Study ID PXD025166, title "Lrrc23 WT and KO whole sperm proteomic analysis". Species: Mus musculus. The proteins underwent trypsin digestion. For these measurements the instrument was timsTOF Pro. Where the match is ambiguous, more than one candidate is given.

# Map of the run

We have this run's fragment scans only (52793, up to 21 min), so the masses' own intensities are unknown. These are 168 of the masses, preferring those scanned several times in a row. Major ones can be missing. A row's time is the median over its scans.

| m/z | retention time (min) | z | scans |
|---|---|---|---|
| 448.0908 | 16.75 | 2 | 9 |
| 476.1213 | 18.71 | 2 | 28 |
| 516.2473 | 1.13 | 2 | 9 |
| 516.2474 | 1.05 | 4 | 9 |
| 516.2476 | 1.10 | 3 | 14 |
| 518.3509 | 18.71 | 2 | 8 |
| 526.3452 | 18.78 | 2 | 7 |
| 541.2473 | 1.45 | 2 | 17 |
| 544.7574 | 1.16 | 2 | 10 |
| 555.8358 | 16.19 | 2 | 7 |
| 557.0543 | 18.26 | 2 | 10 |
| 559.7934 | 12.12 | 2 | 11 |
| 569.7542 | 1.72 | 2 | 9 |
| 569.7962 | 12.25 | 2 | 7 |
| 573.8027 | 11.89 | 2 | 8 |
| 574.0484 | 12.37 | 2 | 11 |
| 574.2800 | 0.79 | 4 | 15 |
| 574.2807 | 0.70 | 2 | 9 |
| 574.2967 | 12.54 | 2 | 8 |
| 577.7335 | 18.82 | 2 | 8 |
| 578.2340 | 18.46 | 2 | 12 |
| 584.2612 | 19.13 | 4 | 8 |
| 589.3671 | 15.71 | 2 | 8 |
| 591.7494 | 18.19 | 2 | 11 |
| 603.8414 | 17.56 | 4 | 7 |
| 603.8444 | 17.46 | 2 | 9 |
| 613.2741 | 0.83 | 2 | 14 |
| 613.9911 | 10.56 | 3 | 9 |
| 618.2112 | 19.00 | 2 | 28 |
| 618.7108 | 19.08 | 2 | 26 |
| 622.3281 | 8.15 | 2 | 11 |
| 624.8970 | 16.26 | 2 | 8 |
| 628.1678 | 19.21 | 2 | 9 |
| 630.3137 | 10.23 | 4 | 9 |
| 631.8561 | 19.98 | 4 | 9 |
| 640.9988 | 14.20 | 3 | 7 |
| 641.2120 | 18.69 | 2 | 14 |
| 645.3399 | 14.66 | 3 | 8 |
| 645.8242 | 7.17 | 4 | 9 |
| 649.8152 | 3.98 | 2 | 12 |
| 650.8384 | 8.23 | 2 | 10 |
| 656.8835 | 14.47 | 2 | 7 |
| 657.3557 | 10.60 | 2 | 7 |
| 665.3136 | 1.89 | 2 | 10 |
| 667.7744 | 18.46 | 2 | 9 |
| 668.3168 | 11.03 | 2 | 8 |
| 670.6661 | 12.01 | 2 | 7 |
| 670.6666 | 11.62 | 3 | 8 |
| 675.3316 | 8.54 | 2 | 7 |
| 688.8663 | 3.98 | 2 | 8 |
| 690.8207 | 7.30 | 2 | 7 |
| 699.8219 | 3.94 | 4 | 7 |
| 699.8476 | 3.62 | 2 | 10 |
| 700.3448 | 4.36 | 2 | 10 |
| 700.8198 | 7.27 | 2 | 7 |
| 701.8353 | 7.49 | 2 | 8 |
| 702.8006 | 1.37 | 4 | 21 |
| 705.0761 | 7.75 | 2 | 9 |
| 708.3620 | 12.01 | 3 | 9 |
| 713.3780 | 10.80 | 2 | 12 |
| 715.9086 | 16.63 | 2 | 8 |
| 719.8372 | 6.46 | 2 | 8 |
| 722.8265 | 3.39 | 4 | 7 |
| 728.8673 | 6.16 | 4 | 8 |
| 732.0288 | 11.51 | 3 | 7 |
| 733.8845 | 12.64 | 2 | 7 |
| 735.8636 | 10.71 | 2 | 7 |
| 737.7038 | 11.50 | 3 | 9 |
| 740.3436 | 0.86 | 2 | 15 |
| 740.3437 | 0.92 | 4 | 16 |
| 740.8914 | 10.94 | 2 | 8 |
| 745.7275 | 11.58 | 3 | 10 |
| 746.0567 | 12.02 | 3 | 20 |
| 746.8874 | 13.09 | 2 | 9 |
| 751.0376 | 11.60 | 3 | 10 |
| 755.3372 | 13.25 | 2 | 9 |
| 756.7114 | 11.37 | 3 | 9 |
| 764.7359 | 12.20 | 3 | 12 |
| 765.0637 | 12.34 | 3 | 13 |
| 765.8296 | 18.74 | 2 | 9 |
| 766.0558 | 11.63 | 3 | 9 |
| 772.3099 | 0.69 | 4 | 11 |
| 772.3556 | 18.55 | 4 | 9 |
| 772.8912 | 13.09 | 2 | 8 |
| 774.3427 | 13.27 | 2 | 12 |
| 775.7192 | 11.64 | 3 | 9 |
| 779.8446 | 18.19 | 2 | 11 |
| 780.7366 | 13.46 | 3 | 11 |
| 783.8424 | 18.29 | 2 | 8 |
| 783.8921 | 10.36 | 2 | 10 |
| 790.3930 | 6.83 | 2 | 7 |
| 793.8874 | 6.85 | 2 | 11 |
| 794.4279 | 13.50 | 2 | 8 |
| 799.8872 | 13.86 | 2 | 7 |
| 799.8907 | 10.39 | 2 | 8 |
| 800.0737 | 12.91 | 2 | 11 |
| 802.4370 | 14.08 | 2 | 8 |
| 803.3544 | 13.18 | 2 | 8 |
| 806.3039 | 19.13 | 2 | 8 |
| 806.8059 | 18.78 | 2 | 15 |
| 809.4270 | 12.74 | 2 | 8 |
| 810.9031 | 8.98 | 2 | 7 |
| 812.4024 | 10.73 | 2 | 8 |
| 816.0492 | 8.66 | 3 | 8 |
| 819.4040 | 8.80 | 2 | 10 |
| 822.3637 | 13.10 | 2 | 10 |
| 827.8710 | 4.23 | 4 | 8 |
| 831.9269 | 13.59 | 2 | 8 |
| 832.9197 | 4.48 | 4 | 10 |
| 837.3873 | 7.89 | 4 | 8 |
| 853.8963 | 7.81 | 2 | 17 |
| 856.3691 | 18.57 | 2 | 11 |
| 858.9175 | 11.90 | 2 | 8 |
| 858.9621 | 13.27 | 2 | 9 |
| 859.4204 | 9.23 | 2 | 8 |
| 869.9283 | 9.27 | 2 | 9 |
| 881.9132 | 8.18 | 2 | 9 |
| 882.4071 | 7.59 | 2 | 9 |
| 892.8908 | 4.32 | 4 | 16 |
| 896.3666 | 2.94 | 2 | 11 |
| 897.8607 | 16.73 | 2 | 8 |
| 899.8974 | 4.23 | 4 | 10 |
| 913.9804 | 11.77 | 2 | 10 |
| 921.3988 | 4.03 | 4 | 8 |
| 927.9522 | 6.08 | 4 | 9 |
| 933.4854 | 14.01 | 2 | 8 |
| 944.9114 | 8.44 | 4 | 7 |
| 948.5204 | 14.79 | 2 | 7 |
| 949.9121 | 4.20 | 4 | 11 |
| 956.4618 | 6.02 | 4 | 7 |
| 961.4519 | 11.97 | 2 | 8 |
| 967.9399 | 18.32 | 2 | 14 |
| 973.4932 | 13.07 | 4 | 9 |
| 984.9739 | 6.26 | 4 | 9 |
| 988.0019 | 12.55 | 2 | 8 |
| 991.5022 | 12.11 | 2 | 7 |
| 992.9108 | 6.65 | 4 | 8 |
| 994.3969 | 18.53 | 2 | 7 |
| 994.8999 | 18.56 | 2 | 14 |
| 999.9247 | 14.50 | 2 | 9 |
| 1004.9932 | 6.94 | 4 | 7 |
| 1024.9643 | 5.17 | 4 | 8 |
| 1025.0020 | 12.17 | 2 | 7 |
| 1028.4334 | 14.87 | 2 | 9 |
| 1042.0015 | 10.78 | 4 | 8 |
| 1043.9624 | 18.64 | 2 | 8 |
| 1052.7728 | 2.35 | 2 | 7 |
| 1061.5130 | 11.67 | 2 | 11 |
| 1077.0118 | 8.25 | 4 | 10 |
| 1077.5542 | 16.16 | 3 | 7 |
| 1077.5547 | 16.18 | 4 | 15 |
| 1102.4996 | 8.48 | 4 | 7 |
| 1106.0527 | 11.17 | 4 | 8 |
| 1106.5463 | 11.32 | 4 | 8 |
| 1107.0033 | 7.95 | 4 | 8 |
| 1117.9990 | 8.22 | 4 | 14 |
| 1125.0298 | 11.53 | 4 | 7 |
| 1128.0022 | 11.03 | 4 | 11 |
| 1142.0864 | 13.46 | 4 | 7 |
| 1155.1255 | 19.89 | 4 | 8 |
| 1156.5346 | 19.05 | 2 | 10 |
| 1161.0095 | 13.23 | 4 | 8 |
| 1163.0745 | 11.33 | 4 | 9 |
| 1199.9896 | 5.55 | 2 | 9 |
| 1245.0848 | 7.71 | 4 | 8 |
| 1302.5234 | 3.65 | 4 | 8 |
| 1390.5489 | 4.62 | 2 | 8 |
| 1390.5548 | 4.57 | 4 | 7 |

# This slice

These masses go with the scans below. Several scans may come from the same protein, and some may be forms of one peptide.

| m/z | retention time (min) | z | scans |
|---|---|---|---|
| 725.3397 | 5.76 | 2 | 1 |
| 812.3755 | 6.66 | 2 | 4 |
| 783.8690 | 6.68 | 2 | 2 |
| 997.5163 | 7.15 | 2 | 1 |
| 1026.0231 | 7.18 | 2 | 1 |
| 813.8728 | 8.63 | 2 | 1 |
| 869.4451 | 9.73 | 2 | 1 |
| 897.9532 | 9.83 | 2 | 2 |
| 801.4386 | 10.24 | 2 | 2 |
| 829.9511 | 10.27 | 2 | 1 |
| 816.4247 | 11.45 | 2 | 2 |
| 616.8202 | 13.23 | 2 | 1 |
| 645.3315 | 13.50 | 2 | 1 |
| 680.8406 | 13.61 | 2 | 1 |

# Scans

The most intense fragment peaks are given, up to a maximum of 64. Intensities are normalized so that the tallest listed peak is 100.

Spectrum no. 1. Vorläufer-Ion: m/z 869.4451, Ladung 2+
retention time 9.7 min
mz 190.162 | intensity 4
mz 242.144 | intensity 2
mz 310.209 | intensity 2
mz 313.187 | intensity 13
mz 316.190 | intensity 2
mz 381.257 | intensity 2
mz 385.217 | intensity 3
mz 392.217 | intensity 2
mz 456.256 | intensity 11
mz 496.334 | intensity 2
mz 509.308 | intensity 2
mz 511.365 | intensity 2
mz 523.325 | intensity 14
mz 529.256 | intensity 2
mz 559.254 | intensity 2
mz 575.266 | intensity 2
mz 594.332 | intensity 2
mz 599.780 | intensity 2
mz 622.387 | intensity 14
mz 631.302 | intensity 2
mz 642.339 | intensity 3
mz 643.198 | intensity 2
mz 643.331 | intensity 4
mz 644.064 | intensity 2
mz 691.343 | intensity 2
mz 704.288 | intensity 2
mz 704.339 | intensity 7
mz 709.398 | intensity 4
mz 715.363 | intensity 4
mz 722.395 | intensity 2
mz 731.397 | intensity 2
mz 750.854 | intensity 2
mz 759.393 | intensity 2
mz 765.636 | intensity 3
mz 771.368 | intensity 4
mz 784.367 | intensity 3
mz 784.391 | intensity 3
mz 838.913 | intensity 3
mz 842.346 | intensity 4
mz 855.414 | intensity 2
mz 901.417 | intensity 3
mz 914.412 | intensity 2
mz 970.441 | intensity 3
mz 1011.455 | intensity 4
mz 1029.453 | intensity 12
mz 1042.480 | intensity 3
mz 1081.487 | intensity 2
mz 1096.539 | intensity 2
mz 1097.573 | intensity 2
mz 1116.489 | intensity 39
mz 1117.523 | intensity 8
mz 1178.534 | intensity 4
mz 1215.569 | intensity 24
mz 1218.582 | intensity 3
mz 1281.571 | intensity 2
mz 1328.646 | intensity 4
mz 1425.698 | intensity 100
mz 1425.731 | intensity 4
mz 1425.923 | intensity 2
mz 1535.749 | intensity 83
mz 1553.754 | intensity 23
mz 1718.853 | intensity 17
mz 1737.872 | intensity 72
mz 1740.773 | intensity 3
Proposed sequence: ALQPIVSEEEWAHTK, probability 99%
Protein: Carnitine O-acetyltransferase (Crat, P47934)
Peak annotations:
1425.698 y12
1535.749 y13-H2O
1737.872 precursor
1116.489 y9
1215.569 y10
1553.754 y13
622.387 b6
523.325 b5
313.187 b3
1029.453 y8
456.256 y4
704.339 y12-H2O²⁺
771.368 y6
1328.646 y11
1011.455 y8-H2O
642.339 y5
385.217 y3
1096.539 b10
599.780 y10-NH3²⁺

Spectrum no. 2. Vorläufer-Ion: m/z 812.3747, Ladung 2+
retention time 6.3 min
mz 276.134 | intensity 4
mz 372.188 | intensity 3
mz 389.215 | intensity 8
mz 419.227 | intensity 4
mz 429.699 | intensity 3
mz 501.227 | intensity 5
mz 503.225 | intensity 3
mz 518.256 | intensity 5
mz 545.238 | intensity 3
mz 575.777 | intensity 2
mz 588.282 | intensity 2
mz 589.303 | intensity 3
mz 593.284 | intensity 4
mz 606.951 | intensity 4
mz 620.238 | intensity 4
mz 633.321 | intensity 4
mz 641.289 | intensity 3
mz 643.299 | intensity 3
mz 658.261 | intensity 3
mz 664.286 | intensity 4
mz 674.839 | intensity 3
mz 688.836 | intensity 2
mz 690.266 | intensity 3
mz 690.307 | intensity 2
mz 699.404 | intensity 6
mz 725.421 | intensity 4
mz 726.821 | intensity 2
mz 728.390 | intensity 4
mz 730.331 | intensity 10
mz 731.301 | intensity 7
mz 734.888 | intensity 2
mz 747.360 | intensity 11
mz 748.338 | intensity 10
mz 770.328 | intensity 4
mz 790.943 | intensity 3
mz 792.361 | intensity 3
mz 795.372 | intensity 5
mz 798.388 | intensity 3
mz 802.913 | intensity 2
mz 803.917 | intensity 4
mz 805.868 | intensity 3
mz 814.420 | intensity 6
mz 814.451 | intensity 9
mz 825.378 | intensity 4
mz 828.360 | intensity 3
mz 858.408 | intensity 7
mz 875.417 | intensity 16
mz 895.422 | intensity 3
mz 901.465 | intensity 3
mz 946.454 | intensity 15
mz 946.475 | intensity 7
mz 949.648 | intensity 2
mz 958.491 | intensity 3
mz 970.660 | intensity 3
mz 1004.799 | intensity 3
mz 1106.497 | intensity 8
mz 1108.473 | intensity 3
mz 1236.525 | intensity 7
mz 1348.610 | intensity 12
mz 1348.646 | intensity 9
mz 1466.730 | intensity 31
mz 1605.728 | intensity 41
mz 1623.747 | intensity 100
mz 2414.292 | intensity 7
Proposed sequence: QFLEC(cam)AQNQSD(cam)VK, probability 65%
Protein: Coiled-coil-helix-coiled-coil-helix domain-containing protein 2 (Chchd2, Q9D1L0), if the peptide is right
Peak annotations:
875.417 y7
946.454 y8
1348.610 y11
747.360 y6
730.331 y6-NH3
748.338 y12²⁺
1106.497 y9
389.215 b3
858.408 y7-NH3
501.227 b4-NH3
518.256 b4
633.321 y5
276.134 b2
372.188 b3-NH3
429.699 y7-NH3²⁺
545.238 y9-NH3²⁺

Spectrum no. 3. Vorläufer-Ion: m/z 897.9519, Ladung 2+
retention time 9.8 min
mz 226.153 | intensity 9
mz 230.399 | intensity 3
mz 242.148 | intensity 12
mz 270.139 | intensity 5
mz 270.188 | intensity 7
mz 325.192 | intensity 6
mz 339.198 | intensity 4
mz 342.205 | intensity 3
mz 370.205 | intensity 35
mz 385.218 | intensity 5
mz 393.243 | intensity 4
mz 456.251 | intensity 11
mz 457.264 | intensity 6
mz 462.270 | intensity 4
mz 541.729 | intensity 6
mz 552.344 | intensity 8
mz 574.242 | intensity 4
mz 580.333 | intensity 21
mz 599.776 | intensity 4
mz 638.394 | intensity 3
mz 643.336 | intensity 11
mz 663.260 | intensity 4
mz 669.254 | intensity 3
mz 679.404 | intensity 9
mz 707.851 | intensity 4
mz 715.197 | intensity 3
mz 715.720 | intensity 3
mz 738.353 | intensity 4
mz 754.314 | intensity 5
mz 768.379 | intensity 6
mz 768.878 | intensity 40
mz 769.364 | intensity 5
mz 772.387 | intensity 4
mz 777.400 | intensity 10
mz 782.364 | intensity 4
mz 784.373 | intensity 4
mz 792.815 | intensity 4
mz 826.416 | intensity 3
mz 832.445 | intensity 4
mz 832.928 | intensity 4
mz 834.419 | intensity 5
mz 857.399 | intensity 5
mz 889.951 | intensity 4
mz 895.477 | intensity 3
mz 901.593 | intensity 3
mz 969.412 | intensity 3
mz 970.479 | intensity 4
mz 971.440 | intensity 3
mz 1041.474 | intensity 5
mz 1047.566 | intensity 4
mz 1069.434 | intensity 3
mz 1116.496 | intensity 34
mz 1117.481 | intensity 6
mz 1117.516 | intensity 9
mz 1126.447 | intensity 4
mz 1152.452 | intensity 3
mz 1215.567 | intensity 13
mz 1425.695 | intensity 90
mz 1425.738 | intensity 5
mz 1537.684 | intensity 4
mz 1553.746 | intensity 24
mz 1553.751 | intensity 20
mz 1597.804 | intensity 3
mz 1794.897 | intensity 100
Compared with scan 1, this peptide measures about 57.01 Da heavier. The peaks in common include scan 1's y3, y4, y9, y10, y12 and y13. Shifted by that mass: scan 1's b3 to 370.205, b5 to 580.333, b6 to 679.404.
Proposed sequence: (cam)-ALQPIVSEEEWAHTK, probability 75%
Protein: Carnitine O-acetyltransferase (Crat, P47934), if the peptide is right
Peak annotations:
1794.897 precursor
1425.695 y12
768.878 y13-NH3²⁺
370.205 b3
1116.496 y9
580.333 b5
1553.751 y13
1215.567 y10
242.148 b2
456.251 y4
679.404 b6
552.344 a5
768.379 y13-H2O²⁺
385.218 y3
339.198 internal-LQP
599.776 y10-NH3²⁺
895.477 b8
342.205 a3

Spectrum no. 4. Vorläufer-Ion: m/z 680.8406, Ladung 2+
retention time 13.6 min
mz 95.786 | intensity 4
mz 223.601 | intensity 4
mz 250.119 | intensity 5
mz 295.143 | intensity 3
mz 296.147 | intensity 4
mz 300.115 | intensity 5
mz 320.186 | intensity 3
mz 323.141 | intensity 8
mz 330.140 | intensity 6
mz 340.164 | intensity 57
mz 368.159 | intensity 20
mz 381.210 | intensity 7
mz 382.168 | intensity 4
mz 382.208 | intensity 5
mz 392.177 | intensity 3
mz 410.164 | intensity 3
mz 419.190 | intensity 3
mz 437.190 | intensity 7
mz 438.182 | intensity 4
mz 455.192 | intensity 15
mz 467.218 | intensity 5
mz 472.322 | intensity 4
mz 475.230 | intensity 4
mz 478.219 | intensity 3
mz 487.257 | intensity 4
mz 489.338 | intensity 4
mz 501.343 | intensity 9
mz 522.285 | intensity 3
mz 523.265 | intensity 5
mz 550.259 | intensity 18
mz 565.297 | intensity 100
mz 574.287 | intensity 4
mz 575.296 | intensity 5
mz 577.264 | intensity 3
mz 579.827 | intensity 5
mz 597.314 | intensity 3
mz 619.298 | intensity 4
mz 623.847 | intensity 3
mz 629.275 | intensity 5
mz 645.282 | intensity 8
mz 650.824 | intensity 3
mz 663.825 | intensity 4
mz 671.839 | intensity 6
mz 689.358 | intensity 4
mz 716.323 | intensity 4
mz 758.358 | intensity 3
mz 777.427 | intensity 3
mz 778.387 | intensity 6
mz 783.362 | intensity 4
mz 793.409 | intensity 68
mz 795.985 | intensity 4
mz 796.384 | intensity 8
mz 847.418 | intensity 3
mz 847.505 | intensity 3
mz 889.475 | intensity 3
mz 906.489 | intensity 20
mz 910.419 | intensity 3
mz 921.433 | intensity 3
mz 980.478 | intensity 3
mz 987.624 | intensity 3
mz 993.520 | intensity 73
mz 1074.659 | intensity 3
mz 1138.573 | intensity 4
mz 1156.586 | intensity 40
Proposed sequence: (cam)-FYSLLDPSYAK, probability 85%
Protein: Dolichyl-diphosphooligosaccharide--protein glycosyltransferase subunit STT3A (Stt3a, P46978)
Peak annotations:
565.297 y5
993.520 y9
793.409 y7
340.164 a2
1156.586 y10
368.159 b2
906.489 y8
550.259 b4-H2O
455.192 b3
796.384 b6
381.210 y3
671.839 precursor-H2O²⁺
1138.573 y10-H2O
889.475 y8-NH3
980.478 b8
419.190 internal-PSYA

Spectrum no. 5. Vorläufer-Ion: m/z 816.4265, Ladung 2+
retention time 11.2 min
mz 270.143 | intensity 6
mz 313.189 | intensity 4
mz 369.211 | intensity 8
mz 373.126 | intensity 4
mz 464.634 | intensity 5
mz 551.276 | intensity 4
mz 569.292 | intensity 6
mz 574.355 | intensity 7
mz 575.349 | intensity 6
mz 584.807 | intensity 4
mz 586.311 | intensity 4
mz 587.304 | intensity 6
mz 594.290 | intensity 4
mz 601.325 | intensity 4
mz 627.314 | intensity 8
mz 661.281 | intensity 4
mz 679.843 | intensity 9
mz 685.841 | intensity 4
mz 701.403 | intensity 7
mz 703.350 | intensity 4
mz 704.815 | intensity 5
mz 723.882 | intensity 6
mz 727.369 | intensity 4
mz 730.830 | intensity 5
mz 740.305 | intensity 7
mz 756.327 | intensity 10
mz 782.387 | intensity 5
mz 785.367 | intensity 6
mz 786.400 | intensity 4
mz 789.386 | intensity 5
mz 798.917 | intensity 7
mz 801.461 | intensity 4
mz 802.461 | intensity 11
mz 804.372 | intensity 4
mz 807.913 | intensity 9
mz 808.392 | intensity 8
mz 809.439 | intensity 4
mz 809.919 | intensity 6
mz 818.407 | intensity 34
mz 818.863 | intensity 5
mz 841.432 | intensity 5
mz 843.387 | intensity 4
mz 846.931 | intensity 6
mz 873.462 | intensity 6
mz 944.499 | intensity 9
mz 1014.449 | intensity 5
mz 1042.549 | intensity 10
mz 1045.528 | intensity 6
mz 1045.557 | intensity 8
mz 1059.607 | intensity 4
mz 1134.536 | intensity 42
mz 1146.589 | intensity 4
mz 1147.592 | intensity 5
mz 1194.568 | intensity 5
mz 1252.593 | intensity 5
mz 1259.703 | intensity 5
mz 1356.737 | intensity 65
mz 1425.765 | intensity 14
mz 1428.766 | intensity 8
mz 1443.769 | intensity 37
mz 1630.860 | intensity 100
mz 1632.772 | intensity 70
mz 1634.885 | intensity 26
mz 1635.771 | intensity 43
Proposed sequence: TSSPLTNEDLSLINK, probability 99%
Protein: Protein phosphatase Slingshot homolog 2 (Ssh2, Q5SW75)
Peak annotations:
1356.737 y12
1443.769 y13
1425.765 y13-H2O
802.461 y7
807.913 precursor-NH3²⁺
1045.557 y9
574.355 y5
569.292 b6-H2O
587.304 b6
1259.703 y11
1147.592 y10 iso1
1146.589 y10

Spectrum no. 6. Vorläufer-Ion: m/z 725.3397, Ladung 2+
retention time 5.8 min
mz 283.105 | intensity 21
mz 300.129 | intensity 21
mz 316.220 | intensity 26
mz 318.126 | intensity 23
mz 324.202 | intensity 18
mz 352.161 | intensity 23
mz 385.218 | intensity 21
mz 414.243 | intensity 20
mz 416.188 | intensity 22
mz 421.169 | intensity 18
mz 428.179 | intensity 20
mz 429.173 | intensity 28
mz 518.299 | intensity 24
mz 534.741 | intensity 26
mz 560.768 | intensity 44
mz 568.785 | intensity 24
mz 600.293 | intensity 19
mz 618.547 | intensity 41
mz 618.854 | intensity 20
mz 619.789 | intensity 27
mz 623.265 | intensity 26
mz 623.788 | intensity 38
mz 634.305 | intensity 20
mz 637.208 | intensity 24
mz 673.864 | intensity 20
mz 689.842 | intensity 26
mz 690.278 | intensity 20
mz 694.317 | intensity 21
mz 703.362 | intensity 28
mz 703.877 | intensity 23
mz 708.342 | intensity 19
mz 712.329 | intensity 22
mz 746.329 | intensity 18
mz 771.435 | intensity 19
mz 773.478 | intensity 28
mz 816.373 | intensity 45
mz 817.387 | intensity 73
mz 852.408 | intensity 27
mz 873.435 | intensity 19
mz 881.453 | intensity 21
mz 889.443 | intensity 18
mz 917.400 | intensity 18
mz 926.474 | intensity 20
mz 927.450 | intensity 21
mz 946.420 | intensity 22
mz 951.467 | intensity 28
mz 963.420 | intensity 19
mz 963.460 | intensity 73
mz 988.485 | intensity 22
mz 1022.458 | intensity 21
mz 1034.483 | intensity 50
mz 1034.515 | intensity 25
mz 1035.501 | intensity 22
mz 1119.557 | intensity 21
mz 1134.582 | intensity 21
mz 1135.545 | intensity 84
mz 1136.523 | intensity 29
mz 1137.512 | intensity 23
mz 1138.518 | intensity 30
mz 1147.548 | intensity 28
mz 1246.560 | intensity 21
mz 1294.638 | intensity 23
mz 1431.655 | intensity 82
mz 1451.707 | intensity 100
Proposed sequence: WQTAFSETNTHK, probability 90%
Protein: Plasma serine protease inhibitor (Serpina5, P70458)
Peak annotations:
1135.545 y10
963.460 y8
1034.483 y9
816.373 y7
623.788 y11-NH3²⁺
318.126 internal-SET
946.420 y8-NH3
416.188 b3
712.329 y6-NH3
385.218 y3
1246.560 y11-NH3
634.305 b5

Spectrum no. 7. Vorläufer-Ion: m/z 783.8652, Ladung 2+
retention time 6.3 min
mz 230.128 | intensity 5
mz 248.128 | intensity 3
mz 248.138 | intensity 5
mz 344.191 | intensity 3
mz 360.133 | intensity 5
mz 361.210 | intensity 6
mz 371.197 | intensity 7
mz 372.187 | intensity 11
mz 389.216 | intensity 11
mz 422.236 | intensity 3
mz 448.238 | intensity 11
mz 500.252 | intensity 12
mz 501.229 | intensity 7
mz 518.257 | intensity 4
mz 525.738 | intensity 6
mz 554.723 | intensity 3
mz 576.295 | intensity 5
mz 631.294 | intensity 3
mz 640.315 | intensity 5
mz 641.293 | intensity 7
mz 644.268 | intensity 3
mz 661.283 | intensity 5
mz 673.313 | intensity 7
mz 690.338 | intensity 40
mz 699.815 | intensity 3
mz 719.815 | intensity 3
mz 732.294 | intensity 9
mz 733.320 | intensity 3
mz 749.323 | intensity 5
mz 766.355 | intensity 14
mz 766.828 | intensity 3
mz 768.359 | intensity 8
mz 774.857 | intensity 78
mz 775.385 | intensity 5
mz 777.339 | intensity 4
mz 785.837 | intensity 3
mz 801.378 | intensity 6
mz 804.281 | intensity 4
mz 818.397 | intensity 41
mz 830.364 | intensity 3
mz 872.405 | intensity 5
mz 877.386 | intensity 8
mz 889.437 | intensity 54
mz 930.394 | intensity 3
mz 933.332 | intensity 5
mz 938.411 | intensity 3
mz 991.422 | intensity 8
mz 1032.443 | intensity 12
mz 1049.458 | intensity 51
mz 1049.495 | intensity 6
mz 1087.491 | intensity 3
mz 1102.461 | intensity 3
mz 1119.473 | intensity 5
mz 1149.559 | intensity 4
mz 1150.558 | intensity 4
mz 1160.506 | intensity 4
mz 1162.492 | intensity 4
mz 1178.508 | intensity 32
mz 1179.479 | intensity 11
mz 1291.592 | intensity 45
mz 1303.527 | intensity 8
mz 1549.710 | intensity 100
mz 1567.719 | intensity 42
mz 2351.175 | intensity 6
Proposed sequence: QFLEC(cam)AQNQSDVK, probability 99%
Protein: Coiled-coil-helix-coiled-coil-helix domain-containing protein 2 (Chchd2, Q9D1L0)
Peak annotations:
774.857 precursor-H2O²⁺
889.437 y8
1049.458 y9
1291.592 y11
818.397 y7
690.338 y6
1178.508 y10
500.252 b4-H2O
1032.443 y9-NH3
372.187 b3-NH3
389.216 b3
448.238 y4
732.294 b6-NH3
877.386 b7
1303.527 b11-H2O
991.422 b8
673.313 y6-NH3
501.229 b4-NH3
361.210 y3
801.378 y7-NH3
360.133 internal-C(cam)AQ
872.405 y8-NH3
576.295 y5
1119.473 b9
749.323 b6
248.138 a2
1160.506 y10-H2O
518.257 b4
1102.461 b9-NH3

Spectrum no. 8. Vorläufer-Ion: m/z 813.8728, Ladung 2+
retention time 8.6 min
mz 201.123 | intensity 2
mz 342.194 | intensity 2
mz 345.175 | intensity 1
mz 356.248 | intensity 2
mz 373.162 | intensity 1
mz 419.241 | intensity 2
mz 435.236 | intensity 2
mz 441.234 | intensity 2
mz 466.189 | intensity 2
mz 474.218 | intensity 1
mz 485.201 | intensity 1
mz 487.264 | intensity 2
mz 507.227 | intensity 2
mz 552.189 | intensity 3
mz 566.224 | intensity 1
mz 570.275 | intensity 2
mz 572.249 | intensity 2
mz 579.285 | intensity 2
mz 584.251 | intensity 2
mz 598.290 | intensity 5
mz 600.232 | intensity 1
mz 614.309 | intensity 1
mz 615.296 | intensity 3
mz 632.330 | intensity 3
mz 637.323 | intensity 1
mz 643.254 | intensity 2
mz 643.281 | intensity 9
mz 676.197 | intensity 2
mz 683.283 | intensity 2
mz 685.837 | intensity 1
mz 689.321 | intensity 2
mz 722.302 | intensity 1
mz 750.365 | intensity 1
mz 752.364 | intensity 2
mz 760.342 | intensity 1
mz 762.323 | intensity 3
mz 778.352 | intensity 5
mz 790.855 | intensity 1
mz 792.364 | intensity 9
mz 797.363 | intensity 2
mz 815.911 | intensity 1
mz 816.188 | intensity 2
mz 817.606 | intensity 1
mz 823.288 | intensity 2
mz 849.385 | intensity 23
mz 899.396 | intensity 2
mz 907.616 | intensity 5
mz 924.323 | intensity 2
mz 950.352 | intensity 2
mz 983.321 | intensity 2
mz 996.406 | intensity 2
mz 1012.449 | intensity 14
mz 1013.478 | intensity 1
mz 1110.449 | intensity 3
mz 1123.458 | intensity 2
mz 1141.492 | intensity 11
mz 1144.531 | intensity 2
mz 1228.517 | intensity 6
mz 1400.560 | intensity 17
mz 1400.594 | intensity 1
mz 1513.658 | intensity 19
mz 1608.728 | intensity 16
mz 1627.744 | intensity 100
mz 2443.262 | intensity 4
Proposed sequence: LLDGSEYGC(cam)DVDKR, probability 99%
Protein: Band 4.1-like protein 3 (Epb41l3, Q9WV92)
Peak annotations:
849.385 y7
1513.658 y13
1400.560 y12
1012.449 y8
1141.492 y9
643.281 y11²⁺
792.364 y6
1228.517 y10
778.352 b7
632.330 y5
1110.449 b10
615.296 b6
750.365 a7
760.342 b7-H2O

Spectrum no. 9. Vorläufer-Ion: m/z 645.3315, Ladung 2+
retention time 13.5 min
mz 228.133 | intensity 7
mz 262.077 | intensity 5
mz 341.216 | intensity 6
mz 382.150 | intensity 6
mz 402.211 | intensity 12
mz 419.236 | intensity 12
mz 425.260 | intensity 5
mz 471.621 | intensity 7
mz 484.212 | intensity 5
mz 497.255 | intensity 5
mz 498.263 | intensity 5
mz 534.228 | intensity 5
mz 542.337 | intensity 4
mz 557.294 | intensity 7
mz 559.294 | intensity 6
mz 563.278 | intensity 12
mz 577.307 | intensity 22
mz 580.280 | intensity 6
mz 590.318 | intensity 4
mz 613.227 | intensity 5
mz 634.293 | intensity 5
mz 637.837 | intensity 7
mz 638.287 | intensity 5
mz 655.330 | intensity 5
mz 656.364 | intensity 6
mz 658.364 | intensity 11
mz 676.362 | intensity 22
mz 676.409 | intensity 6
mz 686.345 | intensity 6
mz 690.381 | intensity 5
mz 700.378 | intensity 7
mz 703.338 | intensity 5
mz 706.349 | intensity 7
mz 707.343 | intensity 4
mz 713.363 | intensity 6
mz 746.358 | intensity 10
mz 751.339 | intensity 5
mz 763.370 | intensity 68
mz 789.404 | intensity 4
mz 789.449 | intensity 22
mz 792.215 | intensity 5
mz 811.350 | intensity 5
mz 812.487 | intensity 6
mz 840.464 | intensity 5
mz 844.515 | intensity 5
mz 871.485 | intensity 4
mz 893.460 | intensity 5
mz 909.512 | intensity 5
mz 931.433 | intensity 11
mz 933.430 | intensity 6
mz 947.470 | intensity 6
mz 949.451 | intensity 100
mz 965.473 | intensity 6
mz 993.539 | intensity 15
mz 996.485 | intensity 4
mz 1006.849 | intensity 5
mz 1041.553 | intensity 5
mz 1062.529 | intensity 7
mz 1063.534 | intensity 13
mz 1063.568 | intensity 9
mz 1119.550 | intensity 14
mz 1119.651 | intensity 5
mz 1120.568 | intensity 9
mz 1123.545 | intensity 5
Proposed sequence: (cam)-LGIWGEGTPFR, probability 90%
Protein: Protein strawberry notch homolog 1 (Sbno1, Q689Z5) (or a close relative)
Peak annotations:
949.451 y8
763.370 y7
577.307 y5
1119.550 y10
419.236 y3
402.211 y3-NH3
931.433 y8-H2O
228.133 b2
1062.529 y9
706.349 y6
559.294 y5-H2O
713.363 b6
341.216 b3

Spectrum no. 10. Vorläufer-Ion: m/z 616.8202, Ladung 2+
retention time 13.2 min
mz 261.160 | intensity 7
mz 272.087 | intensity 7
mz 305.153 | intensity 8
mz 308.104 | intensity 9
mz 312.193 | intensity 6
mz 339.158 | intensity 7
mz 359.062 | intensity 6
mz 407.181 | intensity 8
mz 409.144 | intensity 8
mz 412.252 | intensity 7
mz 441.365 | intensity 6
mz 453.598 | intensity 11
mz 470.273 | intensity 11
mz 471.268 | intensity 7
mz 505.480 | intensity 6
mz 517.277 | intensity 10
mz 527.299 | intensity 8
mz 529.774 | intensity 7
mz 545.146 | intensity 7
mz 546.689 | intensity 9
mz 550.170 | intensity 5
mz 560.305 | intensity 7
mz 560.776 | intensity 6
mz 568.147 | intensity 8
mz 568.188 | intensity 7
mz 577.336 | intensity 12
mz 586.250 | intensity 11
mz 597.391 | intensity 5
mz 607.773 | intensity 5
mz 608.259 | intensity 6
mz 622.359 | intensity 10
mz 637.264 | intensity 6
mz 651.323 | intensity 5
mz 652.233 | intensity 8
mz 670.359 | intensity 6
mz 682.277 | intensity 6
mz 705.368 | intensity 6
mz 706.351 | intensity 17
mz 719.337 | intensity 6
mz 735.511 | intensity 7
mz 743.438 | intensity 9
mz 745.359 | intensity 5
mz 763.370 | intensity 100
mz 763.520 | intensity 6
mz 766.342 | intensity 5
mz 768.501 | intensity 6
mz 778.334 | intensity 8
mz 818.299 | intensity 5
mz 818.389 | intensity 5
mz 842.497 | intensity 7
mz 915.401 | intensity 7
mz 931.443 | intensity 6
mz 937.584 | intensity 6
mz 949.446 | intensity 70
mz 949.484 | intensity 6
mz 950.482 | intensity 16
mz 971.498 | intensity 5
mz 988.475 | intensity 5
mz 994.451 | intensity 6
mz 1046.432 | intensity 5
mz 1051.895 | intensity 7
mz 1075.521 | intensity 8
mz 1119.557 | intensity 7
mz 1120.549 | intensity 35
Against scan 9, the neutral mass is about 57.02 Da lighter. The peaks in common include that scan's y6, y7, y8 and y10.
Proposed sequence: LGIWGEGTPFR, probability 90%
Protein: Protein strawberry notch homolog 1 (Sbno1, Q689Z5) (or a close relative)
Peak annotations:
763.370 y7
949.446 y8
706.351 y6
470.273 b4
527.299 b5
1119.557 y10
931.443 y8-H2O
745.359 y7-H2O

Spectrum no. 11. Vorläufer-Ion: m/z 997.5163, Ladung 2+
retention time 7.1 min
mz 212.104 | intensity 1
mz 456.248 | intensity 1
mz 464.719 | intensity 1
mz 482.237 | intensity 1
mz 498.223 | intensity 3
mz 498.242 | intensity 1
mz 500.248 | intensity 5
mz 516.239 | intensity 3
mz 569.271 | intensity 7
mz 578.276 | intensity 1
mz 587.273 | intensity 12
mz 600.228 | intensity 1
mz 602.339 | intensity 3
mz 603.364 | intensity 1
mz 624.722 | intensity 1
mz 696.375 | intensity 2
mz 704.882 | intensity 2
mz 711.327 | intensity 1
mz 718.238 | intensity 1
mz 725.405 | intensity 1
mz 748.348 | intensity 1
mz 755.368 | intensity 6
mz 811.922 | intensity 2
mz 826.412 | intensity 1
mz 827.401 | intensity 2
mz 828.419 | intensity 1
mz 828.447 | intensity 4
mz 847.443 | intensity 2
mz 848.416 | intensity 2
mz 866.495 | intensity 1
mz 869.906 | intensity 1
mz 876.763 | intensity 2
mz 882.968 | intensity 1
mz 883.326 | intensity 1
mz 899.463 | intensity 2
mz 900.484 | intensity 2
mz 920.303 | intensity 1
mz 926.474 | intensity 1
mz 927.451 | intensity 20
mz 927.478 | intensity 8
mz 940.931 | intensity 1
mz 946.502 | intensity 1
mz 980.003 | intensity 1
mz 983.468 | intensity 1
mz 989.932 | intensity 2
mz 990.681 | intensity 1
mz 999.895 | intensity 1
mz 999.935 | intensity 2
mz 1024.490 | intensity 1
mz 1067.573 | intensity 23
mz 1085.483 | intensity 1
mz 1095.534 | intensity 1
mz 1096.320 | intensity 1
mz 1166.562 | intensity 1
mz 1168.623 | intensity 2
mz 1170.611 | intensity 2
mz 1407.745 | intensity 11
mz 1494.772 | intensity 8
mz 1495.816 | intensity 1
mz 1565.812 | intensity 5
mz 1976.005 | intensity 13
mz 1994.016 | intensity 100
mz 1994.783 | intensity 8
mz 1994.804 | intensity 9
Proposed sequence: AASAAGASPAATPAAPESGTIPK, probability 99%
Protein: Alkyldihydroxyacetonephosphate synthase, peroxisomal (Agps, Q8C0I1)
Peak annotations:
1994.016 precursor
1067.573 y11
927.451 b12
587.273 b8
1407.745 y15
1494.772 y16
569.271 b8-H2O
755.368 b10
500.248 b7
1565.812 y17
828.447 y8
602.339 y6
1168.623 y12
847.443 y19²⁺
811.922 y18²⁺
1166.562 b15
1024.490 b13
926.474 y21²⁺
826.412 b11
482.237 b7-H2O
1095.534 b14
882.968 y20²⁺
212.104 b3-H2O

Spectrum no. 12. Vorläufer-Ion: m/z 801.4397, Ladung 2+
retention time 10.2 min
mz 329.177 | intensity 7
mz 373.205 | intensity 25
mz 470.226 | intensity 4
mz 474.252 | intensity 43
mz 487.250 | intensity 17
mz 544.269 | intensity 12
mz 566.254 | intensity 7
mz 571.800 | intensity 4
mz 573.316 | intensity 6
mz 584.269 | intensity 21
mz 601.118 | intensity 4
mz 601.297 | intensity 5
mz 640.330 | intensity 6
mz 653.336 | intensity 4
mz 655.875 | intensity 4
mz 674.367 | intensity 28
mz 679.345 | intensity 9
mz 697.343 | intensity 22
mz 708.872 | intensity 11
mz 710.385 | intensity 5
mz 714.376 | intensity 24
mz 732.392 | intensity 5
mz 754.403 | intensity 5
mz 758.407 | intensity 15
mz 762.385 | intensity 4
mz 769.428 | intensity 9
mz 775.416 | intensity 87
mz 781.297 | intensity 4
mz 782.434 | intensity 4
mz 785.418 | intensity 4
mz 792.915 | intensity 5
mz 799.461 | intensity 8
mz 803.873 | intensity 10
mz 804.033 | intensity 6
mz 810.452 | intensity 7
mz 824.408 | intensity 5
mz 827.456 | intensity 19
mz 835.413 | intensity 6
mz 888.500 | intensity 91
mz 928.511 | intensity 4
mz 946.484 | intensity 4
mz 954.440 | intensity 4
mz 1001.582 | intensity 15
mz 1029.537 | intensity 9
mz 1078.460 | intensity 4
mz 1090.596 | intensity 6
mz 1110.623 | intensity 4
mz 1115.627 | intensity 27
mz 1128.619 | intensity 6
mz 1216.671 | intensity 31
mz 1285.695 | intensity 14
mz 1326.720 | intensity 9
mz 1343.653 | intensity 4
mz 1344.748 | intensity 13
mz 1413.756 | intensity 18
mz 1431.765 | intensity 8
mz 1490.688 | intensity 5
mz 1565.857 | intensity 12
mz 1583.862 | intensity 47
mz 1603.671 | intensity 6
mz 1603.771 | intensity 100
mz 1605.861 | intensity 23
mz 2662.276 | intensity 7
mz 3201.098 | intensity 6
Proposed sequence: GISQTNLITTVTPEK, probability 99%
Protein: Band 4.1-like protein 3 (Epb41l3, Q9WV92)
Peak annotations:
888.500 y8
775.416 y7
474.252 y4
1216.671 y11
674.367 y6
1115.627 y10
373.205 y3
714.376 b7
697.343 b7-NH3
584.269 b6-NH3
827.456 b8
1413.756 y13-H2O
487.250 b5
1001.582 y9
1344.748 y12
1029.537 b10
1326.720 b13
1431.765 y13
799.461 a8
573.316 y5
1128.619 b11
792.915 precursor-NH3²⁺
601.297 b6
1110.623 b11-H2O
470.226 b5-NH3
928.511 b9

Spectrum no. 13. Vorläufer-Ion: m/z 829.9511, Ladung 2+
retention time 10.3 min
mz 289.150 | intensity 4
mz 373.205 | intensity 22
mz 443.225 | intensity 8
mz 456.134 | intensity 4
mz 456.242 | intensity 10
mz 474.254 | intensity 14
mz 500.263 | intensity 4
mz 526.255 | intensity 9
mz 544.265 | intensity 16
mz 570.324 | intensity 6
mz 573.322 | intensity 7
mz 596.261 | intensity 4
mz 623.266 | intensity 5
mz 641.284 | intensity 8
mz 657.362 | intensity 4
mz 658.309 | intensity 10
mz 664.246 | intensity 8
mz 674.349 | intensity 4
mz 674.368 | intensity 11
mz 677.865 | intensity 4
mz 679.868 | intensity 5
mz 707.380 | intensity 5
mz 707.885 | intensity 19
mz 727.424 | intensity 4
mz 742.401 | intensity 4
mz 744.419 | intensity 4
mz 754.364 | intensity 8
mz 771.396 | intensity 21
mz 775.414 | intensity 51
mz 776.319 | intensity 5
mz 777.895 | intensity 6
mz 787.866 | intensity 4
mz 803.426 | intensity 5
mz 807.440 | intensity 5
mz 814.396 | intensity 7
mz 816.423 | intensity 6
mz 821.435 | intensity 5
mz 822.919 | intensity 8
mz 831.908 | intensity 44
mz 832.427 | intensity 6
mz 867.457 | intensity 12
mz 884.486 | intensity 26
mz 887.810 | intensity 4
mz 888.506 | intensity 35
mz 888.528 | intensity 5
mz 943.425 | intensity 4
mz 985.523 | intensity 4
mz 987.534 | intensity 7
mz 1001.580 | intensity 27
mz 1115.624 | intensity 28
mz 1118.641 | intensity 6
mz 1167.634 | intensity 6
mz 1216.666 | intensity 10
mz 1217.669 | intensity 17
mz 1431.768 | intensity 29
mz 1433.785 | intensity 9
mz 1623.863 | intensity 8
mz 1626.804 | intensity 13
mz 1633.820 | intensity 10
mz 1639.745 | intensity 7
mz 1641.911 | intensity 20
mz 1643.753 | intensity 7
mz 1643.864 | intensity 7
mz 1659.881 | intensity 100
Against scan 12, this peptide measures about 57.02 Da heavier. The peaks in common include that scan's y5, y6, y7, y8, y9, y10, y11 and y13. Moved by the same mass: that scan's b5 to 544.265, b6 to 658.309, b7 to 771.396, b8 to 884.486, b9 to 985.523.
Proposed sequence: (cam)-GISQTNLITTVTPEK, probability 50%
Protein: Band 4.1-like protein 3 (Epb41l3, Q9WV92), if the peptide is right
Peak annotations:
775.414 y7
888.506 y8
1431.768 y13
1115.624 y10
1001.580 y9
884.486 b8
373.205 y3
771.396 b7
544.265 b5
474.254 y4
867.457 b8-NH3
674.368 y6
456.242 y4-H2O
1216.666 y11
658.309 b6
526.255 b5-H2O
754.364 b7-NH3
443.225 b4
641.284 b6-NH3
573.322 y5
1167.634 b11-H2O
707.380 y13-H2O²⁺
821.435 precursor-NH3²⁺
985.523 b9

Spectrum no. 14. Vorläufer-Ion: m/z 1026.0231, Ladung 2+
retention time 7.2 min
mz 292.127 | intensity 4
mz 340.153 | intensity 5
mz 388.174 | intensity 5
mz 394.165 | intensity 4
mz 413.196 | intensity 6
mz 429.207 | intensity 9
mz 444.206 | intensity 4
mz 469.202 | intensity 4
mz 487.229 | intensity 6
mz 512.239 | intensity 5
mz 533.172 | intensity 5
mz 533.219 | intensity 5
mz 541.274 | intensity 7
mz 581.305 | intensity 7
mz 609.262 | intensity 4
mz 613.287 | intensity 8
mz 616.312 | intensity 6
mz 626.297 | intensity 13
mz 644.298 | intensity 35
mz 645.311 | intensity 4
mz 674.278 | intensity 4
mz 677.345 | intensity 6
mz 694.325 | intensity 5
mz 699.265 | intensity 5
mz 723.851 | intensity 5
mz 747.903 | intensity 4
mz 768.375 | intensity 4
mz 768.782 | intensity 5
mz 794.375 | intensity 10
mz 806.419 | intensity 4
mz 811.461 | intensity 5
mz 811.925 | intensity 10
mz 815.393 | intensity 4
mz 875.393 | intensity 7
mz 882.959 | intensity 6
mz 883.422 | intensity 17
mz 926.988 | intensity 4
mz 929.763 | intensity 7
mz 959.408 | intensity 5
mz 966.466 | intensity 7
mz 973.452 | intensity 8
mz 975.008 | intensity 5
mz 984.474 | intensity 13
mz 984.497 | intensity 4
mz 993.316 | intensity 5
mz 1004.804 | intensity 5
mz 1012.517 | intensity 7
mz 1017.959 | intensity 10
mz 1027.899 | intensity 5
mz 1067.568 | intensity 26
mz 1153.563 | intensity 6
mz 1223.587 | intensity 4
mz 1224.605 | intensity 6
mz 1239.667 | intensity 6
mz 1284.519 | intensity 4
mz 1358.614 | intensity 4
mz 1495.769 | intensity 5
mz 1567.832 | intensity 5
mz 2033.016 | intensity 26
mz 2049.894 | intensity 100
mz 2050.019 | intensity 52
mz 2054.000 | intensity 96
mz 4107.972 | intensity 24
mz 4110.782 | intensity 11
Proposed sequence: (cam)-AASAAGASPAATPAAPESGTIPK, probability 35%
Protein: Alkyldihydroxyacetonephosphate synthase, peroxisomal (Agps, Q8C0I1), if the peptide is right
Peak annotations:
644.298 b8
1067.568 y11
883.422 b11
626.297 b8-H2O
984.474 b12
794.375 b10-H2O
811.925 y18²⁺
429.207 b5
966.466 b12-H2O
1239.667 y13
882.959 y20²⁺
747.903 y16²⁺
1223.587 b15

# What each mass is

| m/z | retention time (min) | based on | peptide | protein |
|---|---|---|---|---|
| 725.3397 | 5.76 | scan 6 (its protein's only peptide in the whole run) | WQTAFSETNTHK | Serpina5 (rests on one peptide) |
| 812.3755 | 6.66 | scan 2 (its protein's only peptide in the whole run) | QFLEC(cam)AQNQSD(cam)VK (uncertain) | Chchd2, if the peptide is right (rests on one peptide) |
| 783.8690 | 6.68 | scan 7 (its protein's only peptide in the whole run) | QFLEC(cam)AQNQSDVK | Chchd2 (rests on one peptide) |
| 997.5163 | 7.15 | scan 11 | AASAAGASPAATPAAPESGTIPK | Agps |
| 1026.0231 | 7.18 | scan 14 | (cam)-AASAAGASPAATPAAPESGTIPK (only a guess) | Agps, if the peptide is right |
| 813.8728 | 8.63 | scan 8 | LLDGSEYGC(cam)DVDKR | Epb41l3 |
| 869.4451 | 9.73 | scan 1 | ALQPIVSEEEWAHTK | Crat |
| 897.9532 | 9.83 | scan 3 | (cam)-ALQPIVSEEEWAHTK (uncertain) | Crat, if the peptide is right |
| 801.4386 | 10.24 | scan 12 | GISQTNLITTVTPEK | Epb41l3 |
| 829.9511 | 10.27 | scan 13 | (cam)-GISQTNLITTVTPEK (uncertain) | Epb41l3, if the peptide is right |
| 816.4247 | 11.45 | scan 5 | TSSPLTNEDLSLINK | Ssh2 |
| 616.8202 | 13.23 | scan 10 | LGIWGEGTPFR | Sbno1 (or a close relative) |
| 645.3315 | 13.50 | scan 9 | (cam)-LGIWGEGTPFR | Sbno1 (or a close relative) |
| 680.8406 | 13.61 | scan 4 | (cam)-FYSLLDPSYAK | Stt3a |

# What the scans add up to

- Scans 8 and 12: 2 peptides of Band 4.1-like protein 3 (Epb41l3, Q9WV92). These scans cover residues 124-137 and 484-498 of its 929 residues. Scan 13 may belong here too.